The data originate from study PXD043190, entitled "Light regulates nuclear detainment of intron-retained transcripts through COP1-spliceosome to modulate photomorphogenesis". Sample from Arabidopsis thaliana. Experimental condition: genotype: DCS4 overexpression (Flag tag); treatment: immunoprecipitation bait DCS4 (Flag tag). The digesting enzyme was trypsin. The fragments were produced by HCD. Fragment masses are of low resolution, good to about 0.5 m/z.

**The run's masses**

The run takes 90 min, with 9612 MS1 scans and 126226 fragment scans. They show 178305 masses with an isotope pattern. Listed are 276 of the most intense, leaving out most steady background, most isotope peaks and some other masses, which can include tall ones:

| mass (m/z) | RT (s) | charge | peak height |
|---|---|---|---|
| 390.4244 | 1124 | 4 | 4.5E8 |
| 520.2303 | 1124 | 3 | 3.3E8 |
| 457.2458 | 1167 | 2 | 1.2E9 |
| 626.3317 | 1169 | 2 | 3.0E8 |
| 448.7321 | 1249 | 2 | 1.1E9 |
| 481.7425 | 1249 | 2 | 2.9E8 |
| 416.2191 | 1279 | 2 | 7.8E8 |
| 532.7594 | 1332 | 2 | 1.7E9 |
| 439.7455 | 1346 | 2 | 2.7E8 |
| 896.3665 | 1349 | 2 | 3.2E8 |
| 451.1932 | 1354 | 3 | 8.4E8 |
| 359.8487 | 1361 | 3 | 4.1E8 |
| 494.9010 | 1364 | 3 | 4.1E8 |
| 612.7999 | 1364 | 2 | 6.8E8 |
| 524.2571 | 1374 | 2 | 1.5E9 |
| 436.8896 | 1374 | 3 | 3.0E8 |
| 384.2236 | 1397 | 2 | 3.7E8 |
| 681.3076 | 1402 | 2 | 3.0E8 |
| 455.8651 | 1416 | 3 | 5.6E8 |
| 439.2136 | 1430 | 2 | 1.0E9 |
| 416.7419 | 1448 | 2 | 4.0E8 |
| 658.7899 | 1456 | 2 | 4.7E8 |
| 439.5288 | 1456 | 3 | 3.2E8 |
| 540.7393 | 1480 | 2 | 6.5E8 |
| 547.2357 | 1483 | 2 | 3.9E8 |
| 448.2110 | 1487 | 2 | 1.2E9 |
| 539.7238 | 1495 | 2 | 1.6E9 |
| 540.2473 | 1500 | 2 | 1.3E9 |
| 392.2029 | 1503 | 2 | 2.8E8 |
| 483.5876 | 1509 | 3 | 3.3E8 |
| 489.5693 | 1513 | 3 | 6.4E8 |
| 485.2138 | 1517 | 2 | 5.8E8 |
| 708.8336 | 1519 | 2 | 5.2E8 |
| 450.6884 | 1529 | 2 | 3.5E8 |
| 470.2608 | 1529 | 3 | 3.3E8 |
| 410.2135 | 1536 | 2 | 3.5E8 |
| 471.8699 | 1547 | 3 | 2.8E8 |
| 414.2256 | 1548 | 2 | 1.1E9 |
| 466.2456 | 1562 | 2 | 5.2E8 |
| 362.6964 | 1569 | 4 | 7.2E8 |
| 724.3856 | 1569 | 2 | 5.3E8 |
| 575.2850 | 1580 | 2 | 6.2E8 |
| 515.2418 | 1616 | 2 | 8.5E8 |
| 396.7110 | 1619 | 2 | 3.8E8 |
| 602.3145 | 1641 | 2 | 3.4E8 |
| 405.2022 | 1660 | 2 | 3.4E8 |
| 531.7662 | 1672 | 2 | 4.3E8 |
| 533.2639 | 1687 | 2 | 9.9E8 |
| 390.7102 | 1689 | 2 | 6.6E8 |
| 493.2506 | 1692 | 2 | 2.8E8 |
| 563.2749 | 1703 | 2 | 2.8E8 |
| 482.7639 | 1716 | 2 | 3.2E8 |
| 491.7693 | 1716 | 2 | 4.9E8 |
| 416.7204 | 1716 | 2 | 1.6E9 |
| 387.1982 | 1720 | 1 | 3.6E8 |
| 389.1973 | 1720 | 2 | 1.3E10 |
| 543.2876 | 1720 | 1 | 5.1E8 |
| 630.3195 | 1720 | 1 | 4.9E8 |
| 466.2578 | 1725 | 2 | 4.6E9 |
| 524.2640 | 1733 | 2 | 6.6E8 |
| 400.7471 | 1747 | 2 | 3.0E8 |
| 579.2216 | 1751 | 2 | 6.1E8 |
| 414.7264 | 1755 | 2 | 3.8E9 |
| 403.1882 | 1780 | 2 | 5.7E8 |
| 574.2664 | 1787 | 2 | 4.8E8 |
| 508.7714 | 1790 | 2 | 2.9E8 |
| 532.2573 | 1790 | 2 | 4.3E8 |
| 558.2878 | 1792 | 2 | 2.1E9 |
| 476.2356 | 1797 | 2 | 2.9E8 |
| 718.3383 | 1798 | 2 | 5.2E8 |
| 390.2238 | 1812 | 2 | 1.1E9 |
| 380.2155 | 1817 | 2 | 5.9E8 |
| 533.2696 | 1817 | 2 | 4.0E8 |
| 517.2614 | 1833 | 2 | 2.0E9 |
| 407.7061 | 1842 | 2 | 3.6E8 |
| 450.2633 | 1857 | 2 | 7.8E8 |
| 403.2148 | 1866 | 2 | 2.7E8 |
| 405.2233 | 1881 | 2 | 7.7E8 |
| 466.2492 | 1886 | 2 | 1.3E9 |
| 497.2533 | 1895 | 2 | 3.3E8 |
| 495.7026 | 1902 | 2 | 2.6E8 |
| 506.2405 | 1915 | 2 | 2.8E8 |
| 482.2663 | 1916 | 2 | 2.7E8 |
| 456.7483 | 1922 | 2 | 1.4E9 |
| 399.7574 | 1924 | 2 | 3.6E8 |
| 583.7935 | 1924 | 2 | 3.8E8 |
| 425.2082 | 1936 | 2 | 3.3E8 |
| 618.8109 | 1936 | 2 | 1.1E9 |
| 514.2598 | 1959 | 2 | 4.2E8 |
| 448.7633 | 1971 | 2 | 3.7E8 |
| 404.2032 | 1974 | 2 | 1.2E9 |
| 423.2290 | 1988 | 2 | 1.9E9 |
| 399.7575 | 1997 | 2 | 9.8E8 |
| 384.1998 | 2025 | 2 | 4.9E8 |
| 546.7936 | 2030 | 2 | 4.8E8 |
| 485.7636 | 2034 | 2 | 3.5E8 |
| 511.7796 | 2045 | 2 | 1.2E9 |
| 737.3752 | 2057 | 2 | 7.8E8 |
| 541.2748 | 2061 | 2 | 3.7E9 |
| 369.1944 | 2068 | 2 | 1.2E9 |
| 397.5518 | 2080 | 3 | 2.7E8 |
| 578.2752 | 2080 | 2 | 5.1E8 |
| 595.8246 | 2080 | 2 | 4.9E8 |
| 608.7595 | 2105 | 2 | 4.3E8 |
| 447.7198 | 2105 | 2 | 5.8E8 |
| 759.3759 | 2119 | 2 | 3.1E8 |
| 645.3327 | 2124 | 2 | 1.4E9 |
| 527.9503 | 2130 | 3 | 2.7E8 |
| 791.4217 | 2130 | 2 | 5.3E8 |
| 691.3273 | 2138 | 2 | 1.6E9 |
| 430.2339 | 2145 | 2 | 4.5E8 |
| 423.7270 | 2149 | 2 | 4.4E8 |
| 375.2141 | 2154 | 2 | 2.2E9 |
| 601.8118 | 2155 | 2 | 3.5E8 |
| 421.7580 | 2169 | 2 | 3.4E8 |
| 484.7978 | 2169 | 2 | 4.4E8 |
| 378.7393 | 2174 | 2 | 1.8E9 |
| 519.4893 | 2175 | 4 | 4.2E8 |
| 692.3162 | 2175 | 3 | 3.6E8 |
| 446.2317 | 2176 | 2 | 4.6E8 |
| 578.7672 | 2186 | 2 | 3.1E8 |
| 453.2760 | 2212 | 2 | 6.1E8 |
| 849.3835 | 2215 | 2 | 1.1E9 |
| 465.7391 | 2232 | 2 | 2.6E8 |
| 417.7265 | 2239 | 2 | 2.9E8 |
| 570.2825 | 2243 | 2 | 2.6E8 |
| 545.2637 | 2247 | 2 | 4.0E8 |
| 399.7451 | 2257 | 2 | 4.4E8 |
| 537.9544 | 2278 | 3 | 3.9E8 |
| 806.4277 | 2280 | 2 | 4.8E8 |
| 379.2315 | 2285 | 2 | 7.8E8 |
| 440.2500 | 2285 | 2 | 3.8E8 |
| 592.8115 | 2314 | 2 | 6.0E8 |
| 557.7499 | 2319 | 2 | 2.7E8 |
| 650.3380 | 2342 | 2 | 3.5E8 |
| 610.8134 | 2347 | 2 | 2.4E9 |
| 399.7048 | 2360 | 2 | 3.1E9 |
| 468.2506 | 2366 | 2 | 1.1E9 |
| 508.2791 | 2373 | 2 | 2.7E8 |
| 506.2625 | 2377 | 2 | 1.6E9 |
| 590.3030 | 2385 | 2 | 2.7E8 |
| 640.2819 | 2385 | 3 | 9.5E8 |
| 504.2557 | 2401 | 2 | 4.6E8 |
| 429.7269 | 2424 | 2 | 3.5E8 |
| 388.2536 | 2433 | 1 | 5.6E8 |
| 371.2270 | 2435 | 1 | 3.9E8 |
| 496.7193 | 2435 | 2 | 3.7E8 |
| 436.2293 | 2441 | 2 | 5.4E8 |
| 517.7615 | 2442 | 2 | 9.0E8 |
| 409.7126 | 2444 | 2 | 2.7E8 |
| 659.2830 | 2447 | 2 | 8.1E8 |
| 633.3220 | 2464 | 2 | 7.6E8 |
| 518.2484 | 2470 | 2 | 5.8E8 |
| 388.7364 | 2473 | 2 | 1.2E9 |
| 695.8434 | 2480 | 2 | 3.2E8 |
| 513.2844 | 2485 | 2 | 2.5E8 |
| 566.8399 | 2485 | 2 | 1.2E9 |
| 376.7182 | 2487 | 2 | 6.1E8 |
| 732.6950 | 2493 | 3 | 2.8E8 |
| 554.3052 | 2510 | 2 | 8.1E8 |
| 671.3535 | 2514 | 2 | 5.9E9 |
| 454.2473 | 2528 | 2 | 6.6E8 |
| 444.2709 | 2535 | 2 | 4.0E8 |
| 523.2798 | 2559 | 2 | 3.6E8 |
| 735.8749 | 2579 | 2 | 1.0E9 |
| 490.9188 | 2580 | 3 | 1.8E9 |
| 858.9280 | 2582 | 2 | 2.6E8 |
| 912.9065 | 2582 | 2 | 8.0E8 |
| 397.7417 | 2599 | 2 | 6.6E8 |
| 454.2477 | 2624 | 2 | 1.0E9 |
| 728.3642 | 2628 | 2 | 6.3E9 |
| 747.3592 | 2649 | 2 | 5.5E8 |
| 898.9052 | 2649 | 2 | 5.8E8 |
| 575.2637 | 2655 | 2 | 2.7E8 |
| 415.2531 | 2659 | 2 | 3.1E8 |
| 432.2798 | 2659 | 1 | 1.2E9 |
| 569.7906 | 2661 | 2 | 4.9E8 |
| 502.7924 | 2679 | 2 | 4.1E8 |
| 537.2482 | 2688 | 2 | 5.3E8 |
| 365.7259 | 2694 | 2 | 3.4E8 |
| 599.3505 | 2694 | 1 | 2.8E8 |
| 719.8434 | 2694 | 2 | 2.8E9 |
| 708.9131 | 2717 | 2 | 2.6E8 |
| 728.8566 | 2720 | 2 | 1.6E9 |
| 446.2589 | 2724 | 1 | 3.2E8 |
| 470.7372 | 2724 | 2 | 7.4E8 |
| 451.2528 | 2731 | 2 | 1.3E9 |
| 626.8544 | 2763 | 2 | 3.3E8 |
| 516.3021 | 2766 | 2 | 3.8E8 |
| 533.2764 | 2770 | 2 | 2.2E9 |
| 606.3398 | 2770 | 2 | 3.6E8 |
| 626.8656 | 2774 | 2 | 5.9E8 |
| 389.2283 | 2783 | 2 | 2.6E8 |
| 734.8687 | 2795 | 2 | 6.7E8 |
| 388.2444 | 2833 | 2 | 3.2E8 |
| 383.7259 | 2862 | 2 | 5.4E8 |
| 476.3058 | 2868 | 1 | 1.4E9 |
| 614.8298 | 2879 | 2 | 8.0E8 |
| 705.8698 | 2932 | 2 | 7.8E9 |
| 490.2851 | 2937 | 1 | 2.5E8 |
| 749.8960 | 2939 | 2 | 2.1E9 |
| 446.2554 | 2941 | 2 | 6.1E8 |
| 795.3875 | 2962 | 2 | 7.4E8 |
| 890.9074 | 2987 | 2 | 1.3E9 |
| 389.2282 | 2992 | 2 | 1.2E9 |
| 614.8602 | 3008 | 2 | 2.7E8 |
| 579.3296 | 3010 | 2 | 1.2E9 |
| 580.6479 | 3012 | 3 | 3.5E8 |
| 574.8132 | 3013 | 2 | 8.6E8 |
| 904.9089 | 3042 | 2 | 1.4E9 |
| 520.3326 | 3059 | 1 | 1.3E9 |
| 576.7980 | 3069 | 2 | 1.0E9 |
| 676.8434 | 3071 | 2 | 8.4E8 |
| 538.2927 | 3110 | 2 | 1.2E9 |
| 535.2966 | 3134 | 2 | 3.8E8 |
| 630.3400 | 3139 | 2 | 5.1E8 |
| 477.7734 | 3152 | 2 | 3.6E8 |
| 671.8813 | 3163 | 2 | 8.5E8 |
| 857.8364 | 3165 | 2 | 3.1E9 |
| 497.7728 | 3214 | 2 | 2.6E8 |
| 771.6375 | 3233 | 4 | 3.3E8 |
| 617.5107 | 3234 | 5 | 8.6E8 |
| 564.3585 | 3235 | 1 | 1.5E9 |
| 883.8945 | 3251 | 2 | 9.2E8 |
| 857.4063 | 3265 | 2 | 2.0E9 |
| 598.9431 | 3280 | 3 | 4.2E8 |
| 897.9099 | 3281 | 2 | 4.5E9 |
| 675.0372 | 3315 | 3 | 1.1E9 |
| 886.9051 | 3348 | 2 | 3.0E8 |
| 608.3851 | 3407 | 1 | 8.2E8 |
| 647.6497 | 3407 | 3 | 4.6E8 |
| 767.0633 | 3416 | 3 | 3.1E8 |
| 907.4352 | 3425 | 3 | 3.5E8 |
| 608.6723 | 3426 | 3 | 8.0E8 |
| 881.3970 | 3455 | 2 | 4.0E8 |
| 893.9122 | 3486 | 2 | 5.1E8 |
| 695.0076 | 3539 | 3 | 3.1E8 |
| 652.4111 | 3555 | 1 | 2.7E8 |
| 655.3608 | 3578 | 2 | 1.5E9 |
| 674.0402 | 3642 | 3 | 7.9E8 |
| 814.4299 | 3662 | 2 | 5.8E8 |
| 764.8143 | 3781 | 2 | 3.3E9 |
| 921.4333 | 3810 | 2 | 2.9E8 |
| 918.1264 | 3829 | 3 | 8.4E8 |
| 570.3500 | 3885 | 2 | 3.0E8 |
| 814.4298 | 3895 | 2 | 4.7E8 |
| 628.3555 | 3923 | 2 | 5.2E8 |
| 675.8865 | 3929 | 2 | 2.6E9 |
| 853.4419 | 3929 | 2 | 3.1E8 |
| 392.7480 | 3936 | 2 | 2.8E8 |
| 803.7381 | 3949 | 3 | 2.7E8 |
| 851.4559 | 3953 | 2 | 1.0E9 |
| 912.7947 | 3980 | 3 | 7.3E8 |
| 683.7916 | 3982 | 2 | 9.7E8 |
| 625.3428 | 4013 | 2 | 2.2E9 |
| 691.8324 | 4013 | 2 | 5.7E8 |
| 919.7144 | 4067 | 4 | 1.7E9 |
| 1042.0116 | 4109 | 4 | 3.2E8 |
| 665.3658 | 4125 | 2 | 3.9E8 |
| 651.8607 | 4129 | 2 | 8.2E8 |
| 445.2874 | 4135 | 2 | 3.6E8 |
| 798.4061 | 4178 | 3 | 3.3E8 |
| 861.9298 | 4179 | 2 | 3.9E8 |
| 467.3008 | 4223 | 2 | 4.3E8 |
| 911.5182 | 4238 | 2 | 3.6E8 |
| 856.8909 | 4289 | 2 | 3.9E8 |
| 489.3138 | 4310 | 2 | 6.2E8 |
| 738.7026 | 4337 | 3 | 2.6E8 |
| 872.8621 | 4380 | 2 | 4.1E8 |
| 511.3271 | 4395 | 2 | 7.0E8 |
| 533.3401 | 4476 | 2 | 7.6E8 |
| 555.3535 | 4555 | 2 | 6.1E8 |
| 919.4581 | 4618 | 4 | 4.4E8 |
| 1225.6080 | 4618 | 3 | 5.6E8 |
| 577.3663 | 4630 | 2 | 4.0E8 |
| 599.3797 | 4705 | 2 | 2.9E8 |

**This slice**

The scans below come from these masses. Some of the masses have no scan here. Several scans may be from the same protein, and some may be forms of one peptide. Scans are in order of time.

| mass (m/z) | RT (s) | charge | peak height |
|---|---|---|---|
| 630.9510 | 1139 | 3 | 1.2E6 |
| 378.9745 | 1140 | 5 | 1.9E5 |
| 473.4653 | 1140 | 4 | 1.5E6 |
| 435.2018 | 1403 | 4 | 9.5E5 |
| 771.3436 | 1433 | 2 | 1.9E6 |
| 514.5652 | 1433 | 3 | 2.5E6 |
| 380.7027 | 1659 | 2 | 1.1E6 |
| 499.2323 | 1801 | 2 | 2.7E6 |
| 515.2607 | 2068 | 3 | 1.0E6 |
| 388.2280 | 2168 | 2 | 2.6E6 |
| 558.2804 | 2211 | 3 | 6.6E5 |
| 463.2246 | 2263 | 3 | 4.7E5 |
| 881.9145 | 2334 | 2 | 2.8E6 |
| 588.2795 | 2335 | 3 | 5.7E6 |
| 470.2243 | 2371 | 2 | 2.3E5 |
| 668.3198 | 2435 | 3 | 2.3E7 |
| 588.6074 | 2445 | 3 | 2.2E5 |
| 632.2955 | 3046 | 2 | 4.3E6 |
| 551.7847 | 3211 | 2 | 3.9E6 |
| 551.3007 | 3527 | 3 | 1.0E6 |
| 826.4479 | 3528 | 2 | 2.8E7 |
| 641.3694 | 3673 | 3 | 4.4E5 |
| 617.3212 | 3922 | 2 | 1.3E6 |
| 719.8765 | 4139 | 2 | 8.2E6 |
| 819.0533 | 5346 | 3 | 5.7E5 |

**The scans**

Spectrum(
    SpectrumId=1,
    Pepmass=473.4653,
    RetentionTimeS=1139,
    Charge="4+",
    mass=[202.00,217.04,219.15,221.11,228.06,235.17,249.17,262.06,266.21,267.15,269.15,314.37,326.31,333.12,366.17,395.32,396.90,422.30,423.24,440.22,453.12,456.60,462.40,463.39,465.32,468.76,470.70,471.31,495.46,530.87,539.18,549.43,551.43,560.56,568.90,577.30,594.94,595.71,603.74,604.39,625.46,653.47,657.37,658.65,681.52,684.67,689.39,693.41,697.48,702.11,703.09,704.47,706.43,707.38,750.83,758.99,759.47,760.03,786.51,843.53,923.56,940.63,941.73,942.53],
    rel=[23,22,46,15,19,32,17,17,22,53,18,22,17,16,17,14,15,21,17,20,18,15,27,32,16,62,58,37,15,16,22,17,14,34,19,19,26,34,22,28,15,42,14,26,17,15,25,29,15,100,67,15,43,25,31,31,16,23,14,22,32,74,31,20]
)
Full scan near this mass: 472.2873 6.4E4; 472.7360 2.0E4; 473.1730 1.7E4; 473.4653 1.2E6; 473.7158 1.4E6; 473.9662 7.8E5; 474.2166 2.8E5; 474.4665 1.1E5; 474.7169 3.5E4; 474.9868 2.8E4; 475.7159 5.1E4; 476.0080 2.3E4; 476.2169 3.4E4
Marked peaks: y13²⁺ 702.11 | y9 940.63 | y9²⁺ 470.70 | y7 706.43 | y12²⁺ 653.47 | y9 isotope 941.73 | y14²⁺ 758.99 | y7 isotope 707.38 | y10²⁺ 539.18 | y11²⁺ 603.74 | y8 843.53 | y9³⁺ 314.37 | y2-H2O 266.21 | y8²⁺ 422.30 | b3 228.06
Proposed sequence: GVAM[+15.9949]NPVEHPHGGGNHQH
Estimated confidence: confident, 99%
Source protein: Large ribosomal subunit protein uL2z (RPL8A, P46286) (or a close relative)

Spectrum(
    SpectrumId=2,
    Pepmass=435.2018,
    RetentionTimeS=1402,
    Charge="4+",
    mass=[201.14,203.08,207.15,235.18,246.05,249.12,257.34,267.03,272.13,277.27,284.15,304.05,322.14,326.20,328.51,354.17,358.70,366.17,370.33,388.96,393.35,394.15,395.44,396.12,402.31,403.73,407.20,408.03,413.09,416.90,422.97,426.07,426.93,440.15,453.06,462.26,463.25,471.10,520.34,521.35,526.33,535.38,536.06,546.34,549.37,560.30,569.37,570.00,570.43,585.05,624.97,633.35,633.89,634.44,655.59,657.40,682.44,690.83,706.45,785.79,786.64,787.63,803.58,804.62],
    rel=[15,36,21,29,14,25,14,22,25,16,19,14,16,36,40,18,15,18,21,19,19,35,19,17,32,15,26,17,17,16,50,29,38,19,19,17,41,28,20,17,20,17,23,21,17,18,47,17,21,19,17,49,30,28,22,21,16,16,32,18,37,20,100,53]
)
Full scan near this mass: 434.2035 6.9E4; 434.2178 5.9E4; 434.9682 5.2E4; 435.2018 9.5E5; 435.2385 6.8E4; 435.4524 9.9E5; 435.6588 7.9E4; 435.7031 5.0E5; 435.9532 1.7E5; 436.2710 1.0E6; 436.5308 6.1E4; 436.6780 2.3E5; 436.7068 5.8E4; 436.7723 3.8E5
Marked peaks: y8 803.58 | y8 isotope 804.62 | y12³⁺ 422.97 | y12²⁺ 633.35 | y6 569.37 | y8²⁺ 402.31 | y7 706.45 | y9²⁺ 471.10 | y11²⁺ 585.05 | y2 284.15 | y10²⁺ 535.38
Proposed sequence: GVAMNPVEHPHGGGNHQ
Estimated confidence: confident, 99%
Source protein: Large ribosomal subunit protein uL2z (RPL8A, P46286) (or a close relative)

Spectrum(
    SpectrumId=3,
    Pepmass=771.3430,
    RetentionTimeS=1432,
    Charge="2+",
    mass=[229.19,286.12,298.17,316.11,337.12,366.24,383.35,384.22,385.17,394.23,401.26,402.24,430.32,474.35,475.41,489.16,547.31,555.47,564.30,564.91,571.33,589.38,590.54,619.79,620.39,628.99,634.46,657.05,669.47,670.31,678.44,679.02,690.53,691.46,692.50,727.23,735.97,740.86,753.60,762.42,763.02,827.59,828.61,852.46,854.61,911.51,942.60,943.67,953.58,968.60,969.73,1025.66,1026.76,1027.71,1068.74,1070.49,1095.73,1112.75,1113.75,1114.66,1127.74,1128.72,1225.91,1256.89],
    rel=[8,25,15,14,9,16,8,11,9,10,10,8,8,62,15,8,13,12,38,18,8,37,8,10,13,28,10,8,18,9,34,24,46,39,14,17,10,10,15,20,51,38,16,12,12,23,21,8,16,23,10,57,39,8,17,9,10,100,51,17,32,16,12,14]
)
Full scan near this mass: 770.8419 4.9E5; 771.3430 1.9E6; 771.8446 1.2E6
Marked peaks: y4 474.35 | y6 690.53 | y10²⁺ 564.30 | y7 827.59 | y5 589.38 | y12²⁺ 678.44 | y10 1127.74 | y11²⁺ 628.99 | b3 286.12 | y8 942.60 | p-H2O²⁺ 762.42 | b10 1068.74 | b9 953.58 | y10 isotope 1128.72 | y7 isotope 828.61 | y4 isotope 475.41 | y11 1256.89 | b8 852.46 | y13²⁺ 735.97 | y9 1070.49 | y5 isotope 590.54 | y5-H2O 571.33 | y8 isotope 943.67
Proposed sequence: ADVEGQDHTN[+0.9840]GIER
Estimated confidence: confident, 98%
Source protein: Vesicle-fusing ATPase (NSF, Q9M0Y8)

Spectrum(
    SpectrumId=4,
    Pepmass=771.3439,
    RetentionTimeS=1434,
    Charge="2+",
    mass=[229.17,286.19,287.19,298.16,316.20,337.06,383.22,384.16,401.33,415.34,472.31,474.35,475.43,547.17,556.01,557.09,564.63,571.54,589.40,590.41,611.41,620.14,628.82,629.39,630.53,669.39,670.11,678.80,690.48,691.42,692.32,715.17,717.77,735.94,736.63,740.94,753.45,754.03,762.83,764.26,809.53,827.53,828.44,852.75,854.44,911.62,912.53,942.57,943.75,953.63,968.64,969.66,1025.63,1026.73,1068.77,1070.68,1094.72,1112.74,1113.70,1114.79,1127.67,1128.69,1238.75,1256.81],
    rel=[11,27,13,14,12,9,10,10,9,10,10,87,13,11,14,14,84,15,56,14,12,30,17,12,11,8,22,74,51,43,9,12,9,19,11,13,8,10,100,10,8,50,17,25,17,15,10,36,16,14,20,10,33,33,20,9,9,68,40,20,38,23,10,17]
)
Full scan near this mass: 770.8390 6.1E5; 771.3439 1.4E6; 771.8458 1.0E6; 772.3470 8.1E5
The same precursor as scan 3 and at about the same time. Recurring here: that scan's y7, y8, y9, y10, y10²⁺, y11, y12²⁺ and y13²⁺.
Marked peaks: p-H2O²⁺ 762.83 | y4 474.35 | y10²⁺ 564.63 | y12²⁺ 678.80 | y5 589.40 | y6 690.48 | y7 827.53 | y10 1127.67 | y8 942.57 | b12²⁺ or y11-H2O²⁺ 620.14 | b3 286.19 | y10 isotope 1128.69 | y13²⁺ 735.94 | y7 isotope 828.44 | y11 1256.81 | y8 isotope 943.75 | b9 953.63 | y5 isotope 590.41 | y4 isotope 475.43 | b4 415.34 | b12 or y11-H2O 1238.75 | b5 472.31 | y9 1070.68 | y7-H2O 809.53
Proposed sequence: ADVEGQDHTN[+0.9840]GIER
Estimated confidence: confident, 98%
Source protein: Vesicle-fusing ATPase (NSF, Q9M0Y8)

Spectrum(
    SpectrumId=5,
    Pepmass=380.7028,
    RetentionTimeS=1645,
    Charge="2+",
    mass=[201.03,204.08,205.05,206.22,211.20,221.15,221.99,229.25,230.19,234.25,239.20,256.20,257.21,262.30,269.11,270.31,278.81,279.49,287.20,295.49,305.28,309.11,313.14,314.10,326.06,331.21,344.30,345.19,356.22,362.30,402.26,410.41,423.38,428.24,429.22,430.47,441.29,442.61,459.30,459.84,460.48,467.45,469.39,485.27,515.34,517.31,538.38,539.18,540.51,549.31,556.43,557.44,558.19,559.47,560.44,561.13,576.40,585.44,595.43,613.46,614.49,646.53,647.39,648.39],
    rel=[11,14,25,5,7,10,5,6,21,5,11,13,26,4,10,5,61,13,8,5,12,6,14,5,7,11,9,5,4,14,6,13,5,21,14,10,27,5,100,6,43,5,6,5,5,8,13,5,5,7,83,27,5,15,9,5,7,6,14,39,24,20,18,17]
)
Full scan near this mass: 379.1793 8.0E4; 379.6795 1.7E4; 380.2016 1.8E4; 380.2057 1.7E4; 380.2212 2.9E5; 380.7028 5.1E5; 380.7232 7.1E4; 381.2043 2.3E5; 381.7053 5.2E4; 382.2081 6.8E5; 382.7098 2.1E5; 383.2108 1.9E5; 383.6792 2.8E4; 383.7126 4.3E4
Marked peaks: y5 459.30 | y6 556.43 | y6²⁺ 278.81 | y7 613.46 | b2 205.05 | y5²⁺ 230.19 | y4 362.30 | y7-H2O 595.43 | y2 204.08 | y3 305.28 | y4-H2O 344.30
Proposed sequence: FGPPGTGK
Estimated confidence: confident, 99%
Source protein: Vesicle-fusing ATPase (NSF, Q9M0Y8) (or a close relative)

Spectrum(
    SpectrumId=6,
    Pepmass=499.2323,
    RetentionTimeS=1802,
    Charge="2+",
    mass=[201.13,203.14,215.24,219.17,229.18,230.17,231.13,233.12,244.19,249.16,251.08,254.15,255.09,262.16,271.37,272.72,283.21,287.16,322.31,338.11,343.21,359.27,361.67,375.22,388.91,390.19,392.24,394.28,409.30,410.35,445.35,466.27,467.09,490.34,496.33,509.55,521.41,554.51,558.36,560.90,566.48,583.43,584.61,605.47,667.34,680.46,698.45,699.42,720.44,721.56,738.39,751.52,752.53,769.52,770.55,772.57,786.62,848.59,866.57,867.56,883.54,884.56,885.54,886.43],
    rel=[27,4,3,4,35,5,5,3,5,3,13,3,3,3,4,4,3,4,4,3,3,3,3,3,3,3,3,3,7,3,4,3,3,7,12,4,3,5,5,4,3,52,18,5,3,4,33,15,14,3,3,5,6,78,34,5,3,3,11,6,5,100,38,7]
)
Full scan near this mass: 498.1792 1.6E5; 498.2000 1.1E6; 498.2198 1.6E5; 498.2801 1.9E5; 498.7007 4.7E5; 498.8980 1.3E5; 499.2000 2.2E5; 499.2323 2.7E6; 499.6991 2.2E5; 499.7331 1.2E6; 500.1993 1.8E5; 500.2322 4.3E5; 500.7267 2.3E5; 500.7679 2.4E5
Marked peaks: y8 884.56 | y7 769.52 | y5 583.43 | y8 isotope 885.54 | b2 229.18 | y7 isotope 770.55 | y6 698.45 | a2 201.13 | y5 isotope 584.61 | y6 isotope 699.42 | y4 496.33 | y8-H2O 866.57 | y3 409.30 | y7-H2O 751.52 | y6-H2O 680.46 | y2 322.31
Proposed sequence: IDADSSSFR
Estimated confidence: confident, 99%
Source protein: RCC1 domain-containing protein RUG3, mitochondrial (RUG3, Q9FJG9)

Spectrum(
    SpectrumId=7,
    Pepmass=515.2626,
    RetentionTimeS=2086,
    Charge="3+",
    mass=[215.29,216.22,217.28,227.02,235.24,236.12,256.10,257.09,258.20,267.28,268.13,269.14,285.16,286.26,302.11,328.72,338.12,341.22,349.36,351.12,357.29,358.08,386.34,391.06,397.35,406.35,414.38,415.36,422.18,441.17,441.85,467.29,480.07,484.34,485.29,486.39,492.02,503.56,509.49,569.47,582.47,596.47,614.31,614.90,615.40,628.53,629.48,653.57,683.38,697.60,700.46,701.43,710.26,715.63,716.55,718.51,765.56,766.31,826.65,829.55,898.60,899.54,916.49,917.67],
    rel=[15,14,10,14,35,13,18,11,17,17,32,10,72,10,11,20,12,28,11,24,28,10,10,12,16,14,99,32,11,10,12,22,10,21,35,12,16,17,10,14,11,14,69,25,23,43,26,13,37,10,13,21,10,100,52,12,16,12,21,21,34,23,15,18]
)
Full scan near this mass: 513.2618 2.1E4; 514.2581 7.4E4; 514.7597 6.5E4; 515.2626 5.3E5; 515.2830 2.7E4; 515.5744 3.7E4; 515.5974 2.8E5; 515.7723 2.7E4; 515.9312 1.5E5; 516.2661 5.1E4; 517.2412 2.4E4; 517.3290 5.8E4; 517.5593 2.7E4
Marked peaks: y7 715.63 | y4 414.38 | b2 285.16 | b5 614.31 | y7 isotope 716.55 | y6 628.53 | b6-H2O 683.38 | b4 485.29 | y3 357.29 | b4-H2O 467.29 | b7 829.55 | b6 701.43 | b2-H2O 267.28 | b8 916.49 | b4 isotope 486.39 | p-H2O³⁺ 509.49 | a3 386.34
Proposed sequence: FHEAESQSITGPLK
Estimated confidence: confident, 99%
Source protein: MACPF domain-containing protein CAD1 (CAD1, Q9C7N2)

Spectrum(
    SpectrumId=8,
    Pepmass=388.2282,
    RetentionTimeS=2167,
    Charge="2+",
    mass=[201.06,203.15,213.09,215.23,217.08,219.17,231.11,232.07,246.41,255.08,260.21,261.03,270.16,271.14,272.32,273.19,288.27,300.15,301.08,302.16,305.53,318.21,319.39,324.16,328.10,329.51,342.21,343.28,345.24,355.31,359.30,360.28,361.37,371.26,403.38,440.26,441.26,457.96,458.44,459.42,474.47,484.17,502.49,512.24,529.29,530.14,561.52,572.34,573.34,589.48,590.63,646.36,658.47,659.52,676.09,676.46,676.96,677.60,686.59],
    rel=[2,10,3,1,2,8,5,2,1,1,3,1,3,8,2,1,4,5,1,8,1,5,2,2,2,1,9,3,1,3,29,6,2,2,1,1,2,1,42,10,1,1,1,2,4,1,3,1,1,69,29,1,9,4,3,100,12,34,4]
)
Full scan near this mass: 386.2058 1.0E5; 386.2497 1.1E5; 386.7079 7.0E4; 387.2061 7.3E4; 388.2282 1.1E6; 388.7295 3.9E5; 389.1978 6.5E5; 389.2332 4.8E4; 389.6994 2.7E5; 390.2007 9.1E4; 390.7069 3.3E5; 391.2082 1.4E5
Marked peaks: y6 676.46 | y5 589.48 | y4 458.44 | y3 359.30 | y5 isotope 590.63 | y4 isotope 459.42 | y3-NH3 342.21 | y6-H2O 658.47 | y2-NH3 271.14 | y3 isotope 360.28 | b3 318.21 | b3-H2O 300.15 | y6-H2O isotope 659.52 | y2 288.27 | y2-H2O 270.16 | y4-NH3 441.26
Proposed sequence: VSMVAIR
Estimated confidence: fairly confident, 90%
Source protein: Glutamate synthase 1 [NADH], chloroplastic (GLT1, Q9LV03)

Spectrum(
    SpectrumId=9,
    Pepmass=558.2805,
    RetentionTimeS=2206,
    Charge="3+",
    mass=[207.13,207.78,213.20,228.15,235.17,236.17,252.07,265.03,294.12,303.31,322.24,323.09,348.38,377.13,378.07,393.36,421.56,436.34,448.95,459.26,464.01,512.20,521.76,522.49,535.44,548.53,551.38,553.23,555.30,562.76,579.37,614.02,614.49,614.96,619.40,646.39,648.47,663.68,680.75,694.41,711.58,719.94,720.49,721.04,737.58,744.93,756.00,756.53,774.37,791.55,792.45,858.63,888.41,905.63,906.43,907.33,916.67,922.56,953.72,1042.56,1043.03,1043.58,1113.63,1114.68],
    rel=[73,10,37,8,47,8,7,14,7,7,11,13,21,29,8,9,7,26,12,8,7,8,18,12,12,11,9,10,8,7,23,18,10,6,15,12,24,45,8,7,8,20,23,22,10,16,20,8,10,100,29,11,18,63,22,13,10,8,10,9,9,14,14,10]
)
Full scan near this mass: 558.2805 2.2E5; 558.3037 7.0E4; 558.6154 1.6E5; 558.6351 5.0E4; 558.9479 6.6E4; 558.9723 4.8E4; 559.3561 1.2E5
Marked peaks: y7 791.55 | a2 207.13 | y8 905.63 | b2 235.17 | y12²⁺ 663.68 | y7 isotope 792.45 | y3 377.13 | y5 579.37 | y8 isotope 906.43 | b3 348.38 | y13²⁺ 719.94 | y9²⁺ 521.76 | y11²⁺ 614.02 | y10 1113.63 | y10 isotope 1114.68 | y9 1042.56 | y3 isotope 378.07 | y6 694.41
Proposed sequence: YAIVIAHNPDSDTTR
Estimated confidence: confident, 99%
Source protein: Large ribosomal subunit protein uL2z (RPL8A, P46286)

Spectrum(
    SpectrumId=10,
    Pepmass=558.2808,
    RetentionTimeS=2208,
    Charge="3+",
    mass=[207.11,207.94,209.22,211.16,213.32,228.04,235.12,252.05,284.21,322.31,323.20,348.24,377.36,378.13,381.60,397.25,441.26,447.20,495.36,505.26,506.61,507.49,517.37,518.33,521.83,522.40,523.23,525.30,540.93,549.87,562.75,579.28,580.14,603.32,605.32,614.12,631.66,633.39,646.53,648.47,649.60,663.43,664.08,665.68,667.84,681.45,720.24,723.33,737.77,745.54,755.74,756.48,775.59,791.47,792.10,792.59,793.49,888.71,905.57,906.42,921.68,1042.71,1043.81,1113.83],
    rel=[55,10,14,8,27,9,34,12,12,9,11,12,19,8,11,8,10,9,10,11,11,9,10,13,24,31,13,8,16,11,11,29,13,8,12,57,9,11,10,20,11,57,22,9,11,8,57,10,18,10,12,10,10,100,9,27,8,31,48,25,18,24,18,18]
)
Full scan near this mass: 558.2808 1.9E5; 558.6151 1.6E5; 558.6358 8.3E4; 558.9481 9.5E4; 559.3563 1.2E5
Same precursor as scan 9 and at about the same time. The peaks in common include scan 9's y5, y7, y8, y9, y9²⁺, y11²⁺, y12²⁺ and y13²⁺.
Marked peaks: y7 791.47 | y12²⁺ 663.43 | y13²⁺ 720.24 | y11²⁺ 614.12 | a2 207.11 | y8 905.57 | b2 235.12 | y5 579.28 | y8 isotope 906.42 | y9 1042.71 | y9²⁺ 521.83 | y3 377.36 | y9 isotope 1043.81 | y5 isotope 580.14 | y14²⁺ 755.74 | b3 348.24 | b6 631.66 | b4 447.20
Proposed sequence: YAIVIAHNPDSDTTR
Estimated confidence: confident, 99%
Source protein: Large ribosomal subunit protein uL2z (RPL8A, P46286)

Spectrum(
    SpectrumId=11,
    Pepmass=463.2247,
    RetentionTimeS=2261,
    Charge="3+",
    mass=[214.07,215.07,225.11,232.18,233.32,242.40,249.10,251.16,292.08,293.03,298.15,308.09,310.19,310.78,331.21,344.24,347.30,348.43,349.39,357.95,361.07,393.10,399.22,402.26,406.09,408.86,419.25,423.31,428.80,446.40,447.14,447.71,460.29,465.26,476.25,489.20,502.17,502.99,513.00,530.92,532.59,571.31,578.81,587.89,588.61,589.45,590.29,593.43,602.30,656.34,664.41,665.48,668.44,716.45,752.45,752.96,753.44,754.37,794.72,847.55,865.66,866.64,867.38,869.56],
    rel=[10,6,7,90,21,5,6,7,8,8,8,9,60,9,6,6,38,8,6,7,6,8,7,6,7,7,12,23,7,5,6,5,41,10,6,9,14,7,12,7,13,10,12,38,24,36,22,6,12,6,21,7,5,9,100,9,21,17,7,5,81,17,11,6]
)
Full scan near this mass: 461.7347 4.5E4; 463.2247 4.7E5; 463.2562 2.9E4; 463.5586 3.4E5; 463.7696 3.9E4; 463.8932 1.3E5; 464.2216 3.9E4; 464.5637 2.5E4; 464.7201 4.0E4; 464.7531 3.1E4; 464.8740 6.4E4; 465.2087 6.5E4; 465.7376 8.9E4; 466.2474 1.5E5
Marked peaks: none
Proposed sequence: none found

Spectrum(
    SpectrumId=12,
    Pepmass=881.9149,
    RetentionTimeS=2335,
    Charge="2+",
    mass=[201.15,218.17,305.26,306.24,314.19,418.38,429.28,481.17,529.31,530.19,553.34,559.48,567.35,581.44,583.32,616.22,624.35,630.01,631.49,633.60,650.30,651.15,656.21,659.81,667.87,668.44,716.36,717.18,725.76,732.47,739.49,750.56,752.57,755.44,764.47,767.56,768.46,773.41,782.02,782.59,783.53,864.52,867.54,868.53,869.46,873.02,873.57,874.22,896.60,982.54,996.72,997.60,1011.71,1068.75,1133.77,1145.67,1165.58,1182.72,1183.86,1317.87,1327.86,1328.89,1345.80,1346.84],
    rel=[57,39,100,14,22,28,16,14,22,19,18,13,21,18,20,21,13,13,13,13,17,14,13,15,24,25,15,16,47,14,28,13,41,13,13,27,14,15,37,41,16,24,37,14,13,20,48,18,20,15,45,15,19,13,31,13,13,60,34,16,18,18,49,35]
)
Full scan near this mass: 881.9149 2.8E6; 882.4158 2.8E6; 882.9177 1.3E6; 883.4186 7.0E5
Marked peaks: y3 305.26 | b11 1182.72 | b2 201.15 | b12 1345.80 | y13²⁺ 725.76 | y9 996.72 | y7 752.57 | y2 218.17 | y8 867.54 | y14²⁺ 782.02 | b12 isotope 1346.84 | b11 isotope 1183.86 | y10 1133.77 | a7 739.49 | y4 418.38 | b7 767.56 | y12²⁺ 667.87 | b3 314.19 | y10²⁺ 567.35 | p-H2O²⁺ 873.02 | b8 896.60 | b9 1011.71 | y5 581.44 | b4 429.28 | y9 isotope 997.60 | y8 isotope 868.53 | b7 isotope 768.46 | b7-NH3 750.56 | b10 1068.75 | b11-NH3 1165.58 | y11²⁺ 624.35
Proposed sequence: SLLDSNHEDGNYISAK
Estimated confidence: confident, 99%
Source protein: Glutamate synthase 1 [NADH], chloroplastic (GLT1, Q9LV03)

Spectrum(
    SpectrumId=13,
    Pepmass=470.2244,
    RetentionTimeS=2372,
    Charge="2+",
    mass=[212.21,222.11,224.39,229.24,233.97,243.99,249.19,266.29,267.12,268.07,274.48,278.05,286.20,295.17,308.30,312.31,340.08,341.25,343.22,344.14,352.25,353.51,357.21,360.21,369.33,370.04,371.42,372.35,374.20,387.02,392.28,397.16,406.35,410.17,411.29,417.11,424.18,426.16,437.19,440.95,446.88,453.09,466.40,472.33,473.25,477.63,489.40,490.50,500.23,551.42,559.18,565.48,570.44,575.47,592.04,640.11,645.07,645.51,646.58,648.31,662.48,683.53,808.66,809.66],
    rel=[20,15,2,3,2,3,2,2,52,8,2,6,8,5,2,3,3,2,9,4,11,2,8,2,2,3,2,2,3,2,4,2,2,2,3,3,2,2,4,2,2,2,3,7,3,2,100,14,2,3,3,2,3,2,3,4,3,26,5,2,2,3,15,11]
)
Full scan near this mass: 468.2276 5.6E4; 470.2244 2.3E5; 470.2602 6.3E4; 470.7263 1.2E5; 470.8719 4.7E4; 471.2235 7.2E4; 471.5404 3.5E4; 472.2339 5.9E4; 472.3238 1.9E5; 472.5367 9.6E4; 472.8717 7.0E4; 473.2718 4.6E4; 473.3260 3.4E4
Marked peaks: y4 489.40 | a2 267.12 | y6 645.51 | y7 808.66 | y4 isotope 490.50 | b3 352.25 | y4-NH3 472.33 | y6 isotope 646.58 | b2 295.17 | y3 392.28 | y4-NH3 isotope 473.25 | b6 662.48
Proposed sequence: MYGVPNMK
Estimated confidence: confident, 99%
Source protein: Glutamate synthase 1 [NADH], chloroplastic (GLT1, Q9LV03)

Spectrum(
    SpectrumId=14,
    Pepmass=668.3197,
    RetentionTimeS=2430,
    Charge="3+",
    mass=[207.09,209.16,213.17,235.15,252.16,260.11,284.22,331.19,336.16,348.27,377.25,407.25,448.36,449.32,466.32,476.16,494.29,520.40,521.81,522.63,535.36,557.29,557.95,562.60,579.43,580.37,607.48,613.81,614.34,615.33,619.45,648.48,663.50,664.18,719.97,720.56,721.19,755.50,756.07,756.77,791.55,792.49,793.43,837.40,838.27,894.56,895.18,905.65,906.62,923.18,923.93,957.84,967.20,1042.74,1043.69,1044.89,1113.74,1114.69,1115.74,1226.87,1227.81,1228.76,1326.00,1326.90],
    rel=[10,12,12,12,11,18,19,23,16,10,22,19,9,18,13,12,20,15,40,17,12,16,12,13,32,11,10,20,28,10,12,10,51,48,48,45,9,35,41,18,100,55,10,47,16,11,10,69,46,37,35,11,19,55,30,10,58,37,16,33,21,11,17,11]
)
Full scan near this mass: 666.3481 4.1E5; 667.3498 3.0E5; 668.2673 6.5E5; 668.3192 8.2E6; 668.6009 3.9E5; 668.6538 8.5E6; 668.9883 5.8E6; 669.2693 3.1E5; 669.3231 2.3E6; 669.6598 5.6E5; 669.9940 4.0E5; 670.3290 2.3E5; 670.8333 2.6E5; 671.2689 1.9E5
Against scan 10, the neutral mass is about 330.12 Da heavier. Recurring here: that scan's y7, y8, y9, y9²⁺, y11²⁺, y12²⁺, y13²⁺ and y14²⁺.
Marked peaks: y7 791.55 | y8 905.65 | y10 1113.74 | y7 isotope 792.49 | y9 1042.74 | y12²⁺ 663.50 | y13²⁺ 719.97 | y15²⁺ 837.40 | y8 isotope 906.62 | y9²⁺ 521.81 | y17²⁺ 923.18 | y10 isotope 1114.69 | y14²⁺ 755.50 | y11 1226.87 | y5 579.43 | y9 isotope 1043.69 | b4 331.19 | y3 377.25 | y11 isotope 1227.81 | b5 494.29 | y11²⁺ 613.81 | b15²⁺ 756.77 | y12 1326.00 | y10²⁺ 557.29 | a5 466.32 | y16²⁺ 894.56 | y12 isotope 1326.90 | y18-H2O²⁺ 957.84 | y5 isotope 580.37
Proposed sequence: ASGDYAIVIAHNPDSDTTR
Estimated confidence: confident, 99%
Source protein: Large ribosomal subunit protein uL2z (RPL8A, P46286)

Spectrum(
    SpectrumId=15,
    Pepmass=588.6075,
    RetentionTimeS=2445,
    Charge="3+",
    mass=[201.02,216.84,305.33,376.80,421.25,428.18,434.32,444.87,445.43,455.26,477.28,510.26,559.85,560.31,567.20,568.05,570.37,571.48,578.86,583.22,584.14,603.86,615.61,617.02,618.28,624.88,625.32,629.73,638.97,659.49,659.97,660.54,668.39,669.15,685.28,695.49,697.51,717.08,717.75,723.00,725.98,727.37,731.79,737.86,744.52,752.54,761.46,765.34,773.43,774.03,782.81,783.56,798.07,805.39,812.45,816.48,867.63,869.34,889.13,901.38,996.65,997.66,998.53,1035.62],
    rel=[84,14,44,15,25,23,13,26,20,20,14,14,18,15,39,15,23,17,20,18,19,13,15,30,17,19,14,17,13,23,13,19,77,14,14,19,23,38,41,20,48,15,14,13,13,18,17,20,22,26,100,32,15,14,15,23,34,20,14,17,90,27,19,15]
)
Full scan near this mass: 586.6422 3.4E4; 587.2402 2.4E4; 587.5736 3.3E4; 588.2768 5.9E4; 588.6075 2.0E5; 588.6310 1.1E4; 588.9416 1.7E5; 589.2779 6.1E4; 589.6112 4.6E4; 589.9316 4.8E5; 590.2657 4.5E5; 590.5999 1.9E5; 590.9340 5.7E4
Relative to scan 12, this peptide measures about 0.99 Da heavier. The peaks in common include that scan's b2, y3, y7, y8, y9, y10²⁺ and y13²⁺.
Marked peaks: y14²⁺ 782.81 | y9 996.65 | b2 201.02 | y12²⁺ 668.39 | y13²⁺ 725.98 | y3 305.33 | y10²⁺ 567.20 | y8 867.63 | y9 isotope 997.66 | y6 695.49 | y11²⁺ 624.88 | y7 752.54 | y8²⁺ 434.32
Proposed sequence: SLLDSN[+0.9840]HEDGNYISAK
Estimated confidence: confident, 98%
Source protein: Glutamate synthase 1 [NADH], chloroplastic (GLT1, Q9LV03)

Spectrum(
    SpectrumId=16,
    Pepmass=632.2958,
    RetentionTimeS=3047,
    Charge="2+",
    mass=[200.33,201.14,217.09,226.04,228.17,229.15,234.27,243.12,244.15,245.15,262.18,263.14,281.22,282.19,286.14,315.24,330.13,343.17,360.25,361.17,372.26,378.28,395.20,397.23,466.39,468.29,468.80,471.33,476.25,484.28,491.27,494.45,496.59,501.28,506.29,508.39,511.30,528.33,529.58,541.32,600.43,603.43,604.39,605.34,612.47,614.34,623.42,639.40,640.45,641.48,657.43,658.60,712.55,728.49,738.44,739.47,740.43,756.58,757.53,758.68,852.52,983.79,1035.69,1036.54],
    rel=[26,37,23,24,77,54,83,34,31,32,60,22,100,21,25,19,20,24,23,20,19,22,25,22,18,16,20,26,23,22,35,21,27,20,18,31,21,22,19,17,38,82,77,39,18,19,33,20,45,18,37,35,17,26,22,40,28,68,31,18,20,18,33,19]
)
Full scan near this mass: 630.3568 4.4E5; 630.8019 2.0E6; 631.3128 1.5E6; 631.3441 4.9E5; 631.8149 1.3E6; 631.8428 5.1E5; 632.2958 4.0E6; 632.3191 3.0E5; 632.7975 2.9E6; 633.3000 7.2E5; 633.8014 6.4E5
Marked peaks: y2 281.22 | b7 756.58 | b7-NH3 739.47 | b5 600.43 | b6 657.43 | a2 201.14 | p-H2O²⁺ 623.42 | y9 1035.69 | b7 isotope 757.53 | y4 508.39 | a7 728.49 | b4 471.33 | y3 395.20 | b3 343.17 | y3-NH3 378.28 | b7-H2O 738.44 | b8-NH3 852.52 | b6-H2O 639.40 | y9 isotope 1036.54 | a3 315.24
Proposed sequence: VENQEGVLNFD
Estimated confidence: fairly confident, 95%
Source protein: Pyruvate kinase (At5g63680, Q0WN17)

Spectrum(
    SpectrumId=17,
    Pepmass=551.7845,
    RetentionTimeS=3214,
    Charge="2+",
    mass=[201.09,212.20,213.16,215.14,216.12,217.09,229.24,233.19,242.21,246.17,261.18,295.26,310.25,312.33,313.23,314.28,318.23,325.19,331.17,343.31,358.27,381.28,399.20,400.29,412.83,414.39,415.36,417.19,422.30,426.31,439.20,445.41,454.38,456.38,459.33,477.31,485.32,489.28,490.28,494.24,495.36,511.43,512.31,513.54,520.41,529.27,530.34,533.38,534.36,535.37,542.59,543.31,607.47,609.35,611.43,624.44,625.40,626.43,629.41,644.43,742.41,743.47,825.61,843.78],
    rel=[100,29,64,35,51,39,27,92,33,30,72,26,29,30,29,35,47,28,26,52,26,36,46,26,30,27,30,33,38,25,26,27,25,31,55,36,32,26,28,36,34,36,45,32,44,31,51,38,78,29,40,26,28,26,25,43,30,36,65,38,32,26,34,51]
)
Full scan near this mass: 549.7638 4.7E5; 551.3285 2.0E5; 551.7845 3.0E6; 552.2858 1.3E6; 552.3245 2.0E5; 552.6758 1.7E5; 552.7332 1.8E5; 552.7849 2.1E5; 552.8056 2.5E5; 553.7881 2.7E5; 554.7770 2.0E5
Marked peaks: b2 201.09 | y2 261.18 | y4 459.33 | b5 530.34 | p-H2O²⁺ 542.59 | b6 644.43 | b3 314.28
Proposed sequence: SLLDTNPTIE
Estimated confidence: fairly confident, 95%
Source protein: Coatomer subunit alpha-2 (At2g21390, Q9SJT9)

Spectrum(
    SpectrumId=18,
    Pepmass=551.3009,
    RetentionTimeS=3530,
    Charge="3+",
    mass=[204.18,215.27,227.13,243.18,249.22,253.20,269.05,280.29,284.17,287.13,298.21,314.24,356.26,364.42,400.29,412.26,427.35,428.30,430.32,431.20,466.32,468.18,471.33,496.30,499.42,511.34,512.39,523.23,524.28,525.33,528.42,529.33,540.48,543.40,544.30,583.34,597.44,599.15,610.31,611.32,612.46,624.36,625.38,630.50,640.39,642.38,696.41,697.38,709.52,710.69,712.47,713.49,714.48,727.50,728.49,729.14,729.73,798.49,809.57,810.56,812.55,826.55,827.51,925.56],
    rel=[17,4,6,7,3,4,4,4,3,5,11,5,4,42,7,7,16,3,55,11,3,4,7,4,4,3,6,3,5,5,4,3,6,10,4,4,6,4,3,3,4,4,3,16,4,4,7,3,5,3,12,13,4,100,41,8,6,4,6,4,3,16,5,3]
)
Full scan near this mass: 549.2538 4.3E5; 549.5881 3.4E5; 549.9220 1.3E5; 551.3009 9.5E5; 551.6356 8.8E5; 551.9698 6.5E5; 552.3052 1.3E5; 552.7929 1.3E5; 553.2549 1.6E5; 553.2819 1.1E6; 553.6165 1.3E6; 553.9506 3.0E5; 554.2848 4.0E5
Marked peaks: y7 727.50 | y4 430.32 | y7²⁺ 364.42 | y7 isotope 728.49 | y2 204.18 | y8 or b8 826.55 | b4 427.35 | y6 630.50 | b7 712.47 | b3 298.21 | y4 isotope 431.20 | y5 543.40 | y4-H2O 412.26 | b5 540.48 | b6 597.44 | b3-H2O 280.29 | y5 isotope 544.30 | y10²⁺ 528.42 | b9 925.56 | b4 isotope 428.30
Proposed sequence: LAIELGDNVPSLPEGK
Estimated confidence: confident, 98%
Source protein: Coatomer subunit alpha-2 (At2g21390, Q9SJT9)

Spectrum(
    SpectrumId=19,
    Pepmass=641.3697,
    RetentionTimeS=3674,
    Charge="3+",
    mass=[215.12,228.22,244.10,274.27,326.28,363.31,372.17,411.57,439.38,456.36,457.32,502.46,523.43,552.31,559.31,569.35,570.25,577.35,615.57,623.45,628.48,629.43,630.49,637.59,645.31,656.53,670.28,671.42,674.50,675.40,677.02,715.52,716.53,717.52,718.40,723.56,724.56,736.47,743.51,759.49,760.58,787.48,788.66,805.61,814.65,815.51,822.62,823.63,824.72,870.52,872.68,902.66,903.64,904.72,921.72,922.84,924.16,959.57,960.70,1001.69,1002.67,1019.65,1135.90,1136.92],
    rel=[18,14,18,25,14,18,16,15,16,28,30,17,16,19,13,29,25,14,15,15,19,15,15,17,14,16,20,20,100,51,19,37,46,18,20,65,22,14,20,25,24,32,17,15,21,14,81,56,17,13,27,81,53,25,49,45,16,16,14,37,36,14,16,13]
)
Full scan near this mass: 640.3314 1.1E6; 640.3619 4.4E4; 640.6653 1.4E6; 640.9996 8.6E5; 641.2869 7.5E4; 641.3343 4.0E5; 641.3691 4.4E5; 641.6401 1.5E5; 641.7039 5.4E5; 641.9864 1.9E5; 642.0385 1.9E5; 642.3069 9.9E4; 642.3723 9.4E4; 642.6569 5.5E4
Marked peaks: y6 674.50 | b8 822.62 | y8 902.66 | b7 723.56 | y8 isotope 903.64 | y6 isotope 675.40 | b9 921.72 | y9 1001.69 | y7 787.48 | b4 456.36 | b7 isotope 724.56 | y3 363.31 | y7 isotope 788.66 | y6-H2O 656.53 | b4-NH3 439.38 | b11 1135.90 | b8-NH3 805.61 | y5 577.35 | b11 isotope 1136.92
Proposed sequence: KNVNLPGVVVDLPTLTDK
Estimated confidence: confident, 99%
Source protein: Pyruvate kinase (At5g63680, Q0WN17)

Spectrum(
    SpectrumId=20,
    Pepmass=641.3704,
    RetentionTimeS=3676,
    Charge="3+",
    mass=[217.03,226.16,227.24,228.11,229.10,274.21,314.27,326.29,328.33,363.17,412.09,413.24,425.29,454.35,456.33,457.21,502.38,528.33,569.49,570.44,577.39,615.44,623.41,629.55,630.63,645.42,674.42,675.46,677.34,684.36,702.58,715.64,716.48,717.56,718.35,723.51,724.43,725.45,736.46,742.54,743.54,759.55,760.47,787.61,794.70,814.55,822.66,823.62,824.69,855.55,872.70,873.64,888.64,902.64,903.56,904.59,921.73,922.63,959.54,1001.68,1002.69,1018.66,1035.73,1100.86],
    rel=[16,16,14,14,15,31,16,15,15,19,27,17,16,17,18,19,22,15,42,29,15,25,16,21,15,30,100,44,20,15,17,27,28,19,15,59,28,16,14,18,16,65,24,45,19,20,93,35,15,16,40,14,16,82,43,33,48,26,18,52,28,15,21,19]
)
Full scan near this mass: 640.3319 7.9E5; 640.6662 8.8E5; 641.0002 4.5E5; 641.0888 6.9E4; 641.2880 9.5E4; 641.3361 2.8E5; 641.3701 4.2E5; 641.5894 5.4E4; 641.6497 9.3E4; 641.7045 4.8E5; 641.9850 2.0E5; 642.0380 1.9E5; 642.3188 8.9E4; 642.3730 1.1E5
Same precursor as scan 19 and at about the same time. The peaks in common include that scan's b8, b9, y3, y5, y6, y7, y8 and y9.
Marked peaks: y6 674.42 | b8 822.66 | y8 902.64 | b7 723.51 | y9 1001.68 | b9 921.73 | y7 787.61 | y6 isotope 675.46 | y8 isotope 903.56 | b5 569.49 | b8 isotope 823.62 | y9 isotope 1002.69 | b7 isotope 724.43 | b8²⁺ 412.09 | b9 isotope 922.63 | y3 363.17 | y10 1100.86 | b4 456.33 | a3 314.27 | b17²⁺ or y17-H2O²⁺ 888.64 | y5 577.39
Proposed sequence: KNVNLPGVVVDLPTLTDK
Estimated confidence: confident, 99%
Source protein: Pyruvate kinase (At5g63680, Q0WN17)

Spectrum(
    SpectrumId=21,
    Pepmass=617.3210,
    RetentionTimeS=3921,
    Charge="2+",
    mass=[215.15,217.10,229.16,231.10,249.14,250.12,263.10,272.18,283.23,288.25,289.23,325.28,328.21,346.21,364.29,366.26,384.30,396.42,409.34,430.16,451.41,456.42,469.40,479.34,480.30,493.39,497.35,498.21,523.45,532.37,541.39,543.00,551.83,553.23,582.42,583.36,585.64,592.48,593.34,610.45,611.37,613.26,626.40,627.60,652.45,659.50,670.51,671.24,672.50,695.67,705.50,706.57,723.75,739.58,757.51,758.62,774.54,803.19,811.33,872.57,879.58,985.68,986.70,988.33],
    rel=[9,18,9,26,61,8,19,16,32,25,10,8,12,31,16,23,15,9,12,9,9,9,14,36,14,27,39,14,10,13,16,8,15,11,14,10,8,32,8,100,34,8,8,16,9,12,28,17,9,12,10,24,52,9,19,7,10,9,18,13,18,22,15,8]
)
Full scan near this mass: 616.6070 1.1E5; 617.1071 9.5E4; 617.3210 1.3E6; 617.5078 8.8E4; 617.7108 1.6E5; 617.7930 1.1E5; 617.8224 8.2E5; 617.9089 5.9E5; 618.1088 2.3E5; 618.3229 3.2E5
Marked peaks: b7 610.45 | y2 249.14 | b6 497.35 | b6-H2O 479.34 | b7 isotope 611.37 | b7-H2O 592.48 | y3-H2O 346.21 | b10 985.68 | y3 364.29 | b10 isotope 986.70 | b6 isotope 498.21 | b6-H2O isotope 480.30 | b8-H2O 705.50 | b5 396.42 | b7-H2O isotope 593.34 | b4 325.28
Proposed sequence: IPGGATLIFDTE
Estimated confidence: confident, 99%
Source protein: a variant or close relative of Peptidyl-prolyl cis-trans isomerase FKBP62 (FKBP62, Q38931)

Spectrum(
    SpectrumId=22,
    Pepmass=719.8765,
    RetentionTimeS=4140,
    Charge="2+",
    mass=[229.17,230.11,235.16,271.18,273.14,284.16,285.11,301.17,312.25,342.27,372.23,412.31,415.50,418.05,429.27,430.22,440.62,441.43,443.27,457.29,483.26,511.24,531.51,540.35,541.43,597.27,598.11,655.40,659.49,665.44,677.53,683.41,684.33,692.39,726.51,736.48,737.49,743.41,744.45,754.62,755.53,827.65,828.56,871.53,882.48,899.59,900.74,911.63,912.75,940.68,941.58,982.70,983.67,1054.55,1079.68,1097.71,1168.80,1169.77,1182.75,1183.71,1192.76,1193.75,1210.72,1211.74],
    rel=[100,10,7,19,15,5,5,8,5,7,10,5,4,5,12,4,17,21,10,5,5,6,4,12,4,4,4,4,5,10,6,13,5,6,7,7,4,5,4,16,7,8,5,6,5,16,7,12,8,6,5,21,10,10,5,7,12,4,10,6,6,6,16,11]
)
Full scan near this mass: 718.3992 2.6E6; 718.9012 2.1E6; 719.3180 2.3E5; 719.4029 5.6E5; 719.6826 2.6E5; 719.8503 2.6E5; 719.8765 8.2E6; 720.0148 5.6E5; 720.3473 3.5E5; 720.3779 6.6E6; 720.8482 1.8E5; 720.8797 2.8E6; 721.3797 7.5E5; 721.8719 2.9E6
Marked peaks: y2 229.17 | y9 982.70 | b3 271.18 | b8 899.59 | b11 1210.72 | y10 1168.80 | y5 540.35 | y8 911.63 | a4 429.27 | b11 isotope 1211.74 | a11 1182.75 | y4 443.27 | y9 isotope 983.67 | y8 isotope 912.75 | y3 342.27 | b8 isotope 900.74 | b10 1097.71 | b5-NH3 511.24 | b11-NH3 1193.75 | b11-H2O 1192.76 | y6 677.53 | a8 871.53 | b4 457.29 | b8-NH3 882.48 | y6-H2O 659.49 | b10-H2O 1079.68 | y5 isotope 541.43 | y10 isotope 1169.77
Proposed sequence: GVNWASFHPTLPL
Estimated confidence: confident, 99%
Source protein: Coatomer subunit alpha-2 (At2g21390, Q9SJT9)

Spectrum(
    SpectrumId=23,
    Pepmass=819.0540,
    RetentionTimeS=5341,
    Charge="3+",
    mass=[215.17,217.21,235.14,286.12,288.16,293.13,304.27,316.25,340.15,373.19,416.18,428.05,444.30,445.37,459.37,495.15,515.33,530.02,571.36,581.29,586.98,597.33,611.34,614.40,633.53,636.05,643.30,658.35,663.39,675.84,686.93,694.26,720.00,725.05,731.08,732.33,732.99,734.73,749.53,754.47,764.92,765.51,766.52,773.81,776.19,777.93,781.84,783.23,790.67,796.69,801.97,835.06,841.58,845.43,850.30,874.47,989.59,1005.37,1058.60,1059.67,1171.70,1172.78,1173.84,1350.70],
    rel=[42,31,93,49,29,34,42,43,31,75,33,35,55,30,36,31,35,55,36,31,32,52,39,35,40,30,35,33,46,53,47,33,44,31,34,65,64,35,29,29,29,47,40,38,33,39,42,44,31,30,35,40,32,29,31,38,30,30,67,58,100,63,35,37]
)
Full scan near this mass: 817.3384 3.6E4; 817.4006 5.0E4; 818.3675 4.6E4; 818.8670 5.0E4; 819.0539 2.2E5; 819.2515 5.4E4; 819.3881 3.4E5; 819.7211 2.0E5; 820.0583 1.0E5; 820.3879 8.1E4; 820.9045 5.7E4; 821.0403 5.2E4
Marked peaks: b10 or y21²⁺ 1171.70 | y2 235.14 | b9 1058.60 | b12²⁺ 732.33 | b9²⁺ 530.02 | y6 597.33 | y8 765.51 | b2 215.17 | b13²⁺ 781.84
Proposed sequence: ITMEDFLHAIYEVQPAFGASTD
Estimated confidence: fairly confident, 90%
Source protein: Vesicle-fusing ATPase (NSF, Q9M0Y8)

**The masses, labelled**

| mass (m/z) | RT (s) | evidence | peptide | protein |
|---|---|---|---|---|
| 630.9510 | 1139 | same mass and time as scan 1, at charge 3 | GVAM[+15.9949]NPVEHPHGGGNHQH | RPL8A (or a close relative) |
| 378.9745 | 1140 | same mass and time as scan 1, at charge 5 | GVAM[+15.9949]NPVEHPHGGGNHQH | RPL8A (or a close relative) |
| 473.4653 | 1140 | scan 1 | GVAM[+15.9949]NPVEHPHGGGNHQH | RPL8A (or a close relative) |
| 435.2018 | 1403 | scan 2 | GVAMNPVEHPHGGGNHQ | RPL8A (or a close relative) |
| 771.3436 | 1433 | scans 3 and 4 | ADVEGQDHTN[+0.9840]GIER | NSF |
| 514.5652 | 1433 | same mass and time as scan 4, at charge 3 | ADVEGQDHTN[+0.9840]GIER | NSF |
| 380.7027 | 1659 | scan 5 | FGPPGTGK | NSF (or a close relative) |
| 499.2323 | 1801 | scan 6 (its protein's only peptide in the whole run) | IDADSSSFR | RUG3 (rests on one peptide) |
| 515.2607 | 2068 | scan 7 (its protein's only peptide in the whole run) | FHEAESQSITGPLK | CAD1 (rests on one peptide) |
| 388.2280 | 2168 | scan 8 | VSMVAIR | GLT1 |
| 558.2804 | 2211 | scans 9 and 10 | YAIVIAHNPDSDTTR | RPL8A |
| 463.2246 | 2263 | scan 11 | unknown | - |
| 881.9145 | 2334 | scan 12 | SLLDSNHEDGNYISAK | GLT1 |
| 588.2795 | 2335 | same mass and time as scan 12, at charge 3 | SLLDSNHEDGNYISAK | GLT1 |
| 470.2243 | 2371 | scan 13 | MYGVPNMK | GLT1 |
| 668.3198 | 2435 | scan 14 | ASGDYAIVIAHNPDSDTTR | RPL8A |
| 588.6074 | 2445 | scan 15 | SLLDSN[+0.9840]HEDGNYISAK | GLT1 |
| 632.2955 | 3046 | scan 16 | VENQEGVLNFD | Pyruvate kinase (Q0WN17) |
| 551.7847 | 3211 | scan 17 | SLLDTNPTIE | At2g21390 |
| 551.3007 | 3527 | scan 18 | LAIELGDNVPSLPEGK | At2g21390 |
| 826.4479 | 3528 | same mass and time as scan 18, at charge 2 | LAIELGDNVPSLPEGK | At2g21390 |
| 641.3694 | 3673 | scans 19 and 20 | KNVNLPGVVVDLPTLTDK | Pyruvate kinase (Q0WN17) |
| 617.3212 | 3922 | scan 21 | IPGGATLIFDTE | a variant or close relative of FKBP62 |
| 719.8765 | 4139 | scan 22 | GVNWASFHPTLPL | At2g21390 |
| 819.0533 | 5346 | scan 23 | ITMEDFLHAIYEVQPAFGASTD | NSF |

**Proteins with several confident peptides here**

- Scans 1, 2, 9, 10 and 14: 4 peptides of Large ribosomal subunit protein uL2z (RPL8A, P46286). These scans cover residues 129-147 and 201-218 of its 258 residues. 2 of the peptides could also come from a close relative.
- Scans 3, 4, 5 and 23: 3 peptides of Vesicle-fusing ATPase (NSF, Q9M0Y8). These scans cover residues 159-172, 256-263 and 470-491 of its 742 residues. 1 of the peptides could also come from a close relative.
- Scans 8, 12, 13 and 15: 3 peptides of Glutamate synthase 1 [NADH], chloroplastic (GLT1, Q9LV03). These scans cover residues 269-275, 1885-1892 and 1972-1987 of its 2208 residues.
- Scans 16, 19 and 20: 2 peptides of Pyruvate kinase (At5g63680, Q0WN17). These scans cover residues 176-193 and 241-251 of its 510 residues.
- Scans 17, 18 and 22: 3 peptides of Coatomer subunit alpha-2 (At2g21390, Q9SJT9). These scans cover residues 206-218, 776-791 and 1120-1129 of its 1218 residues.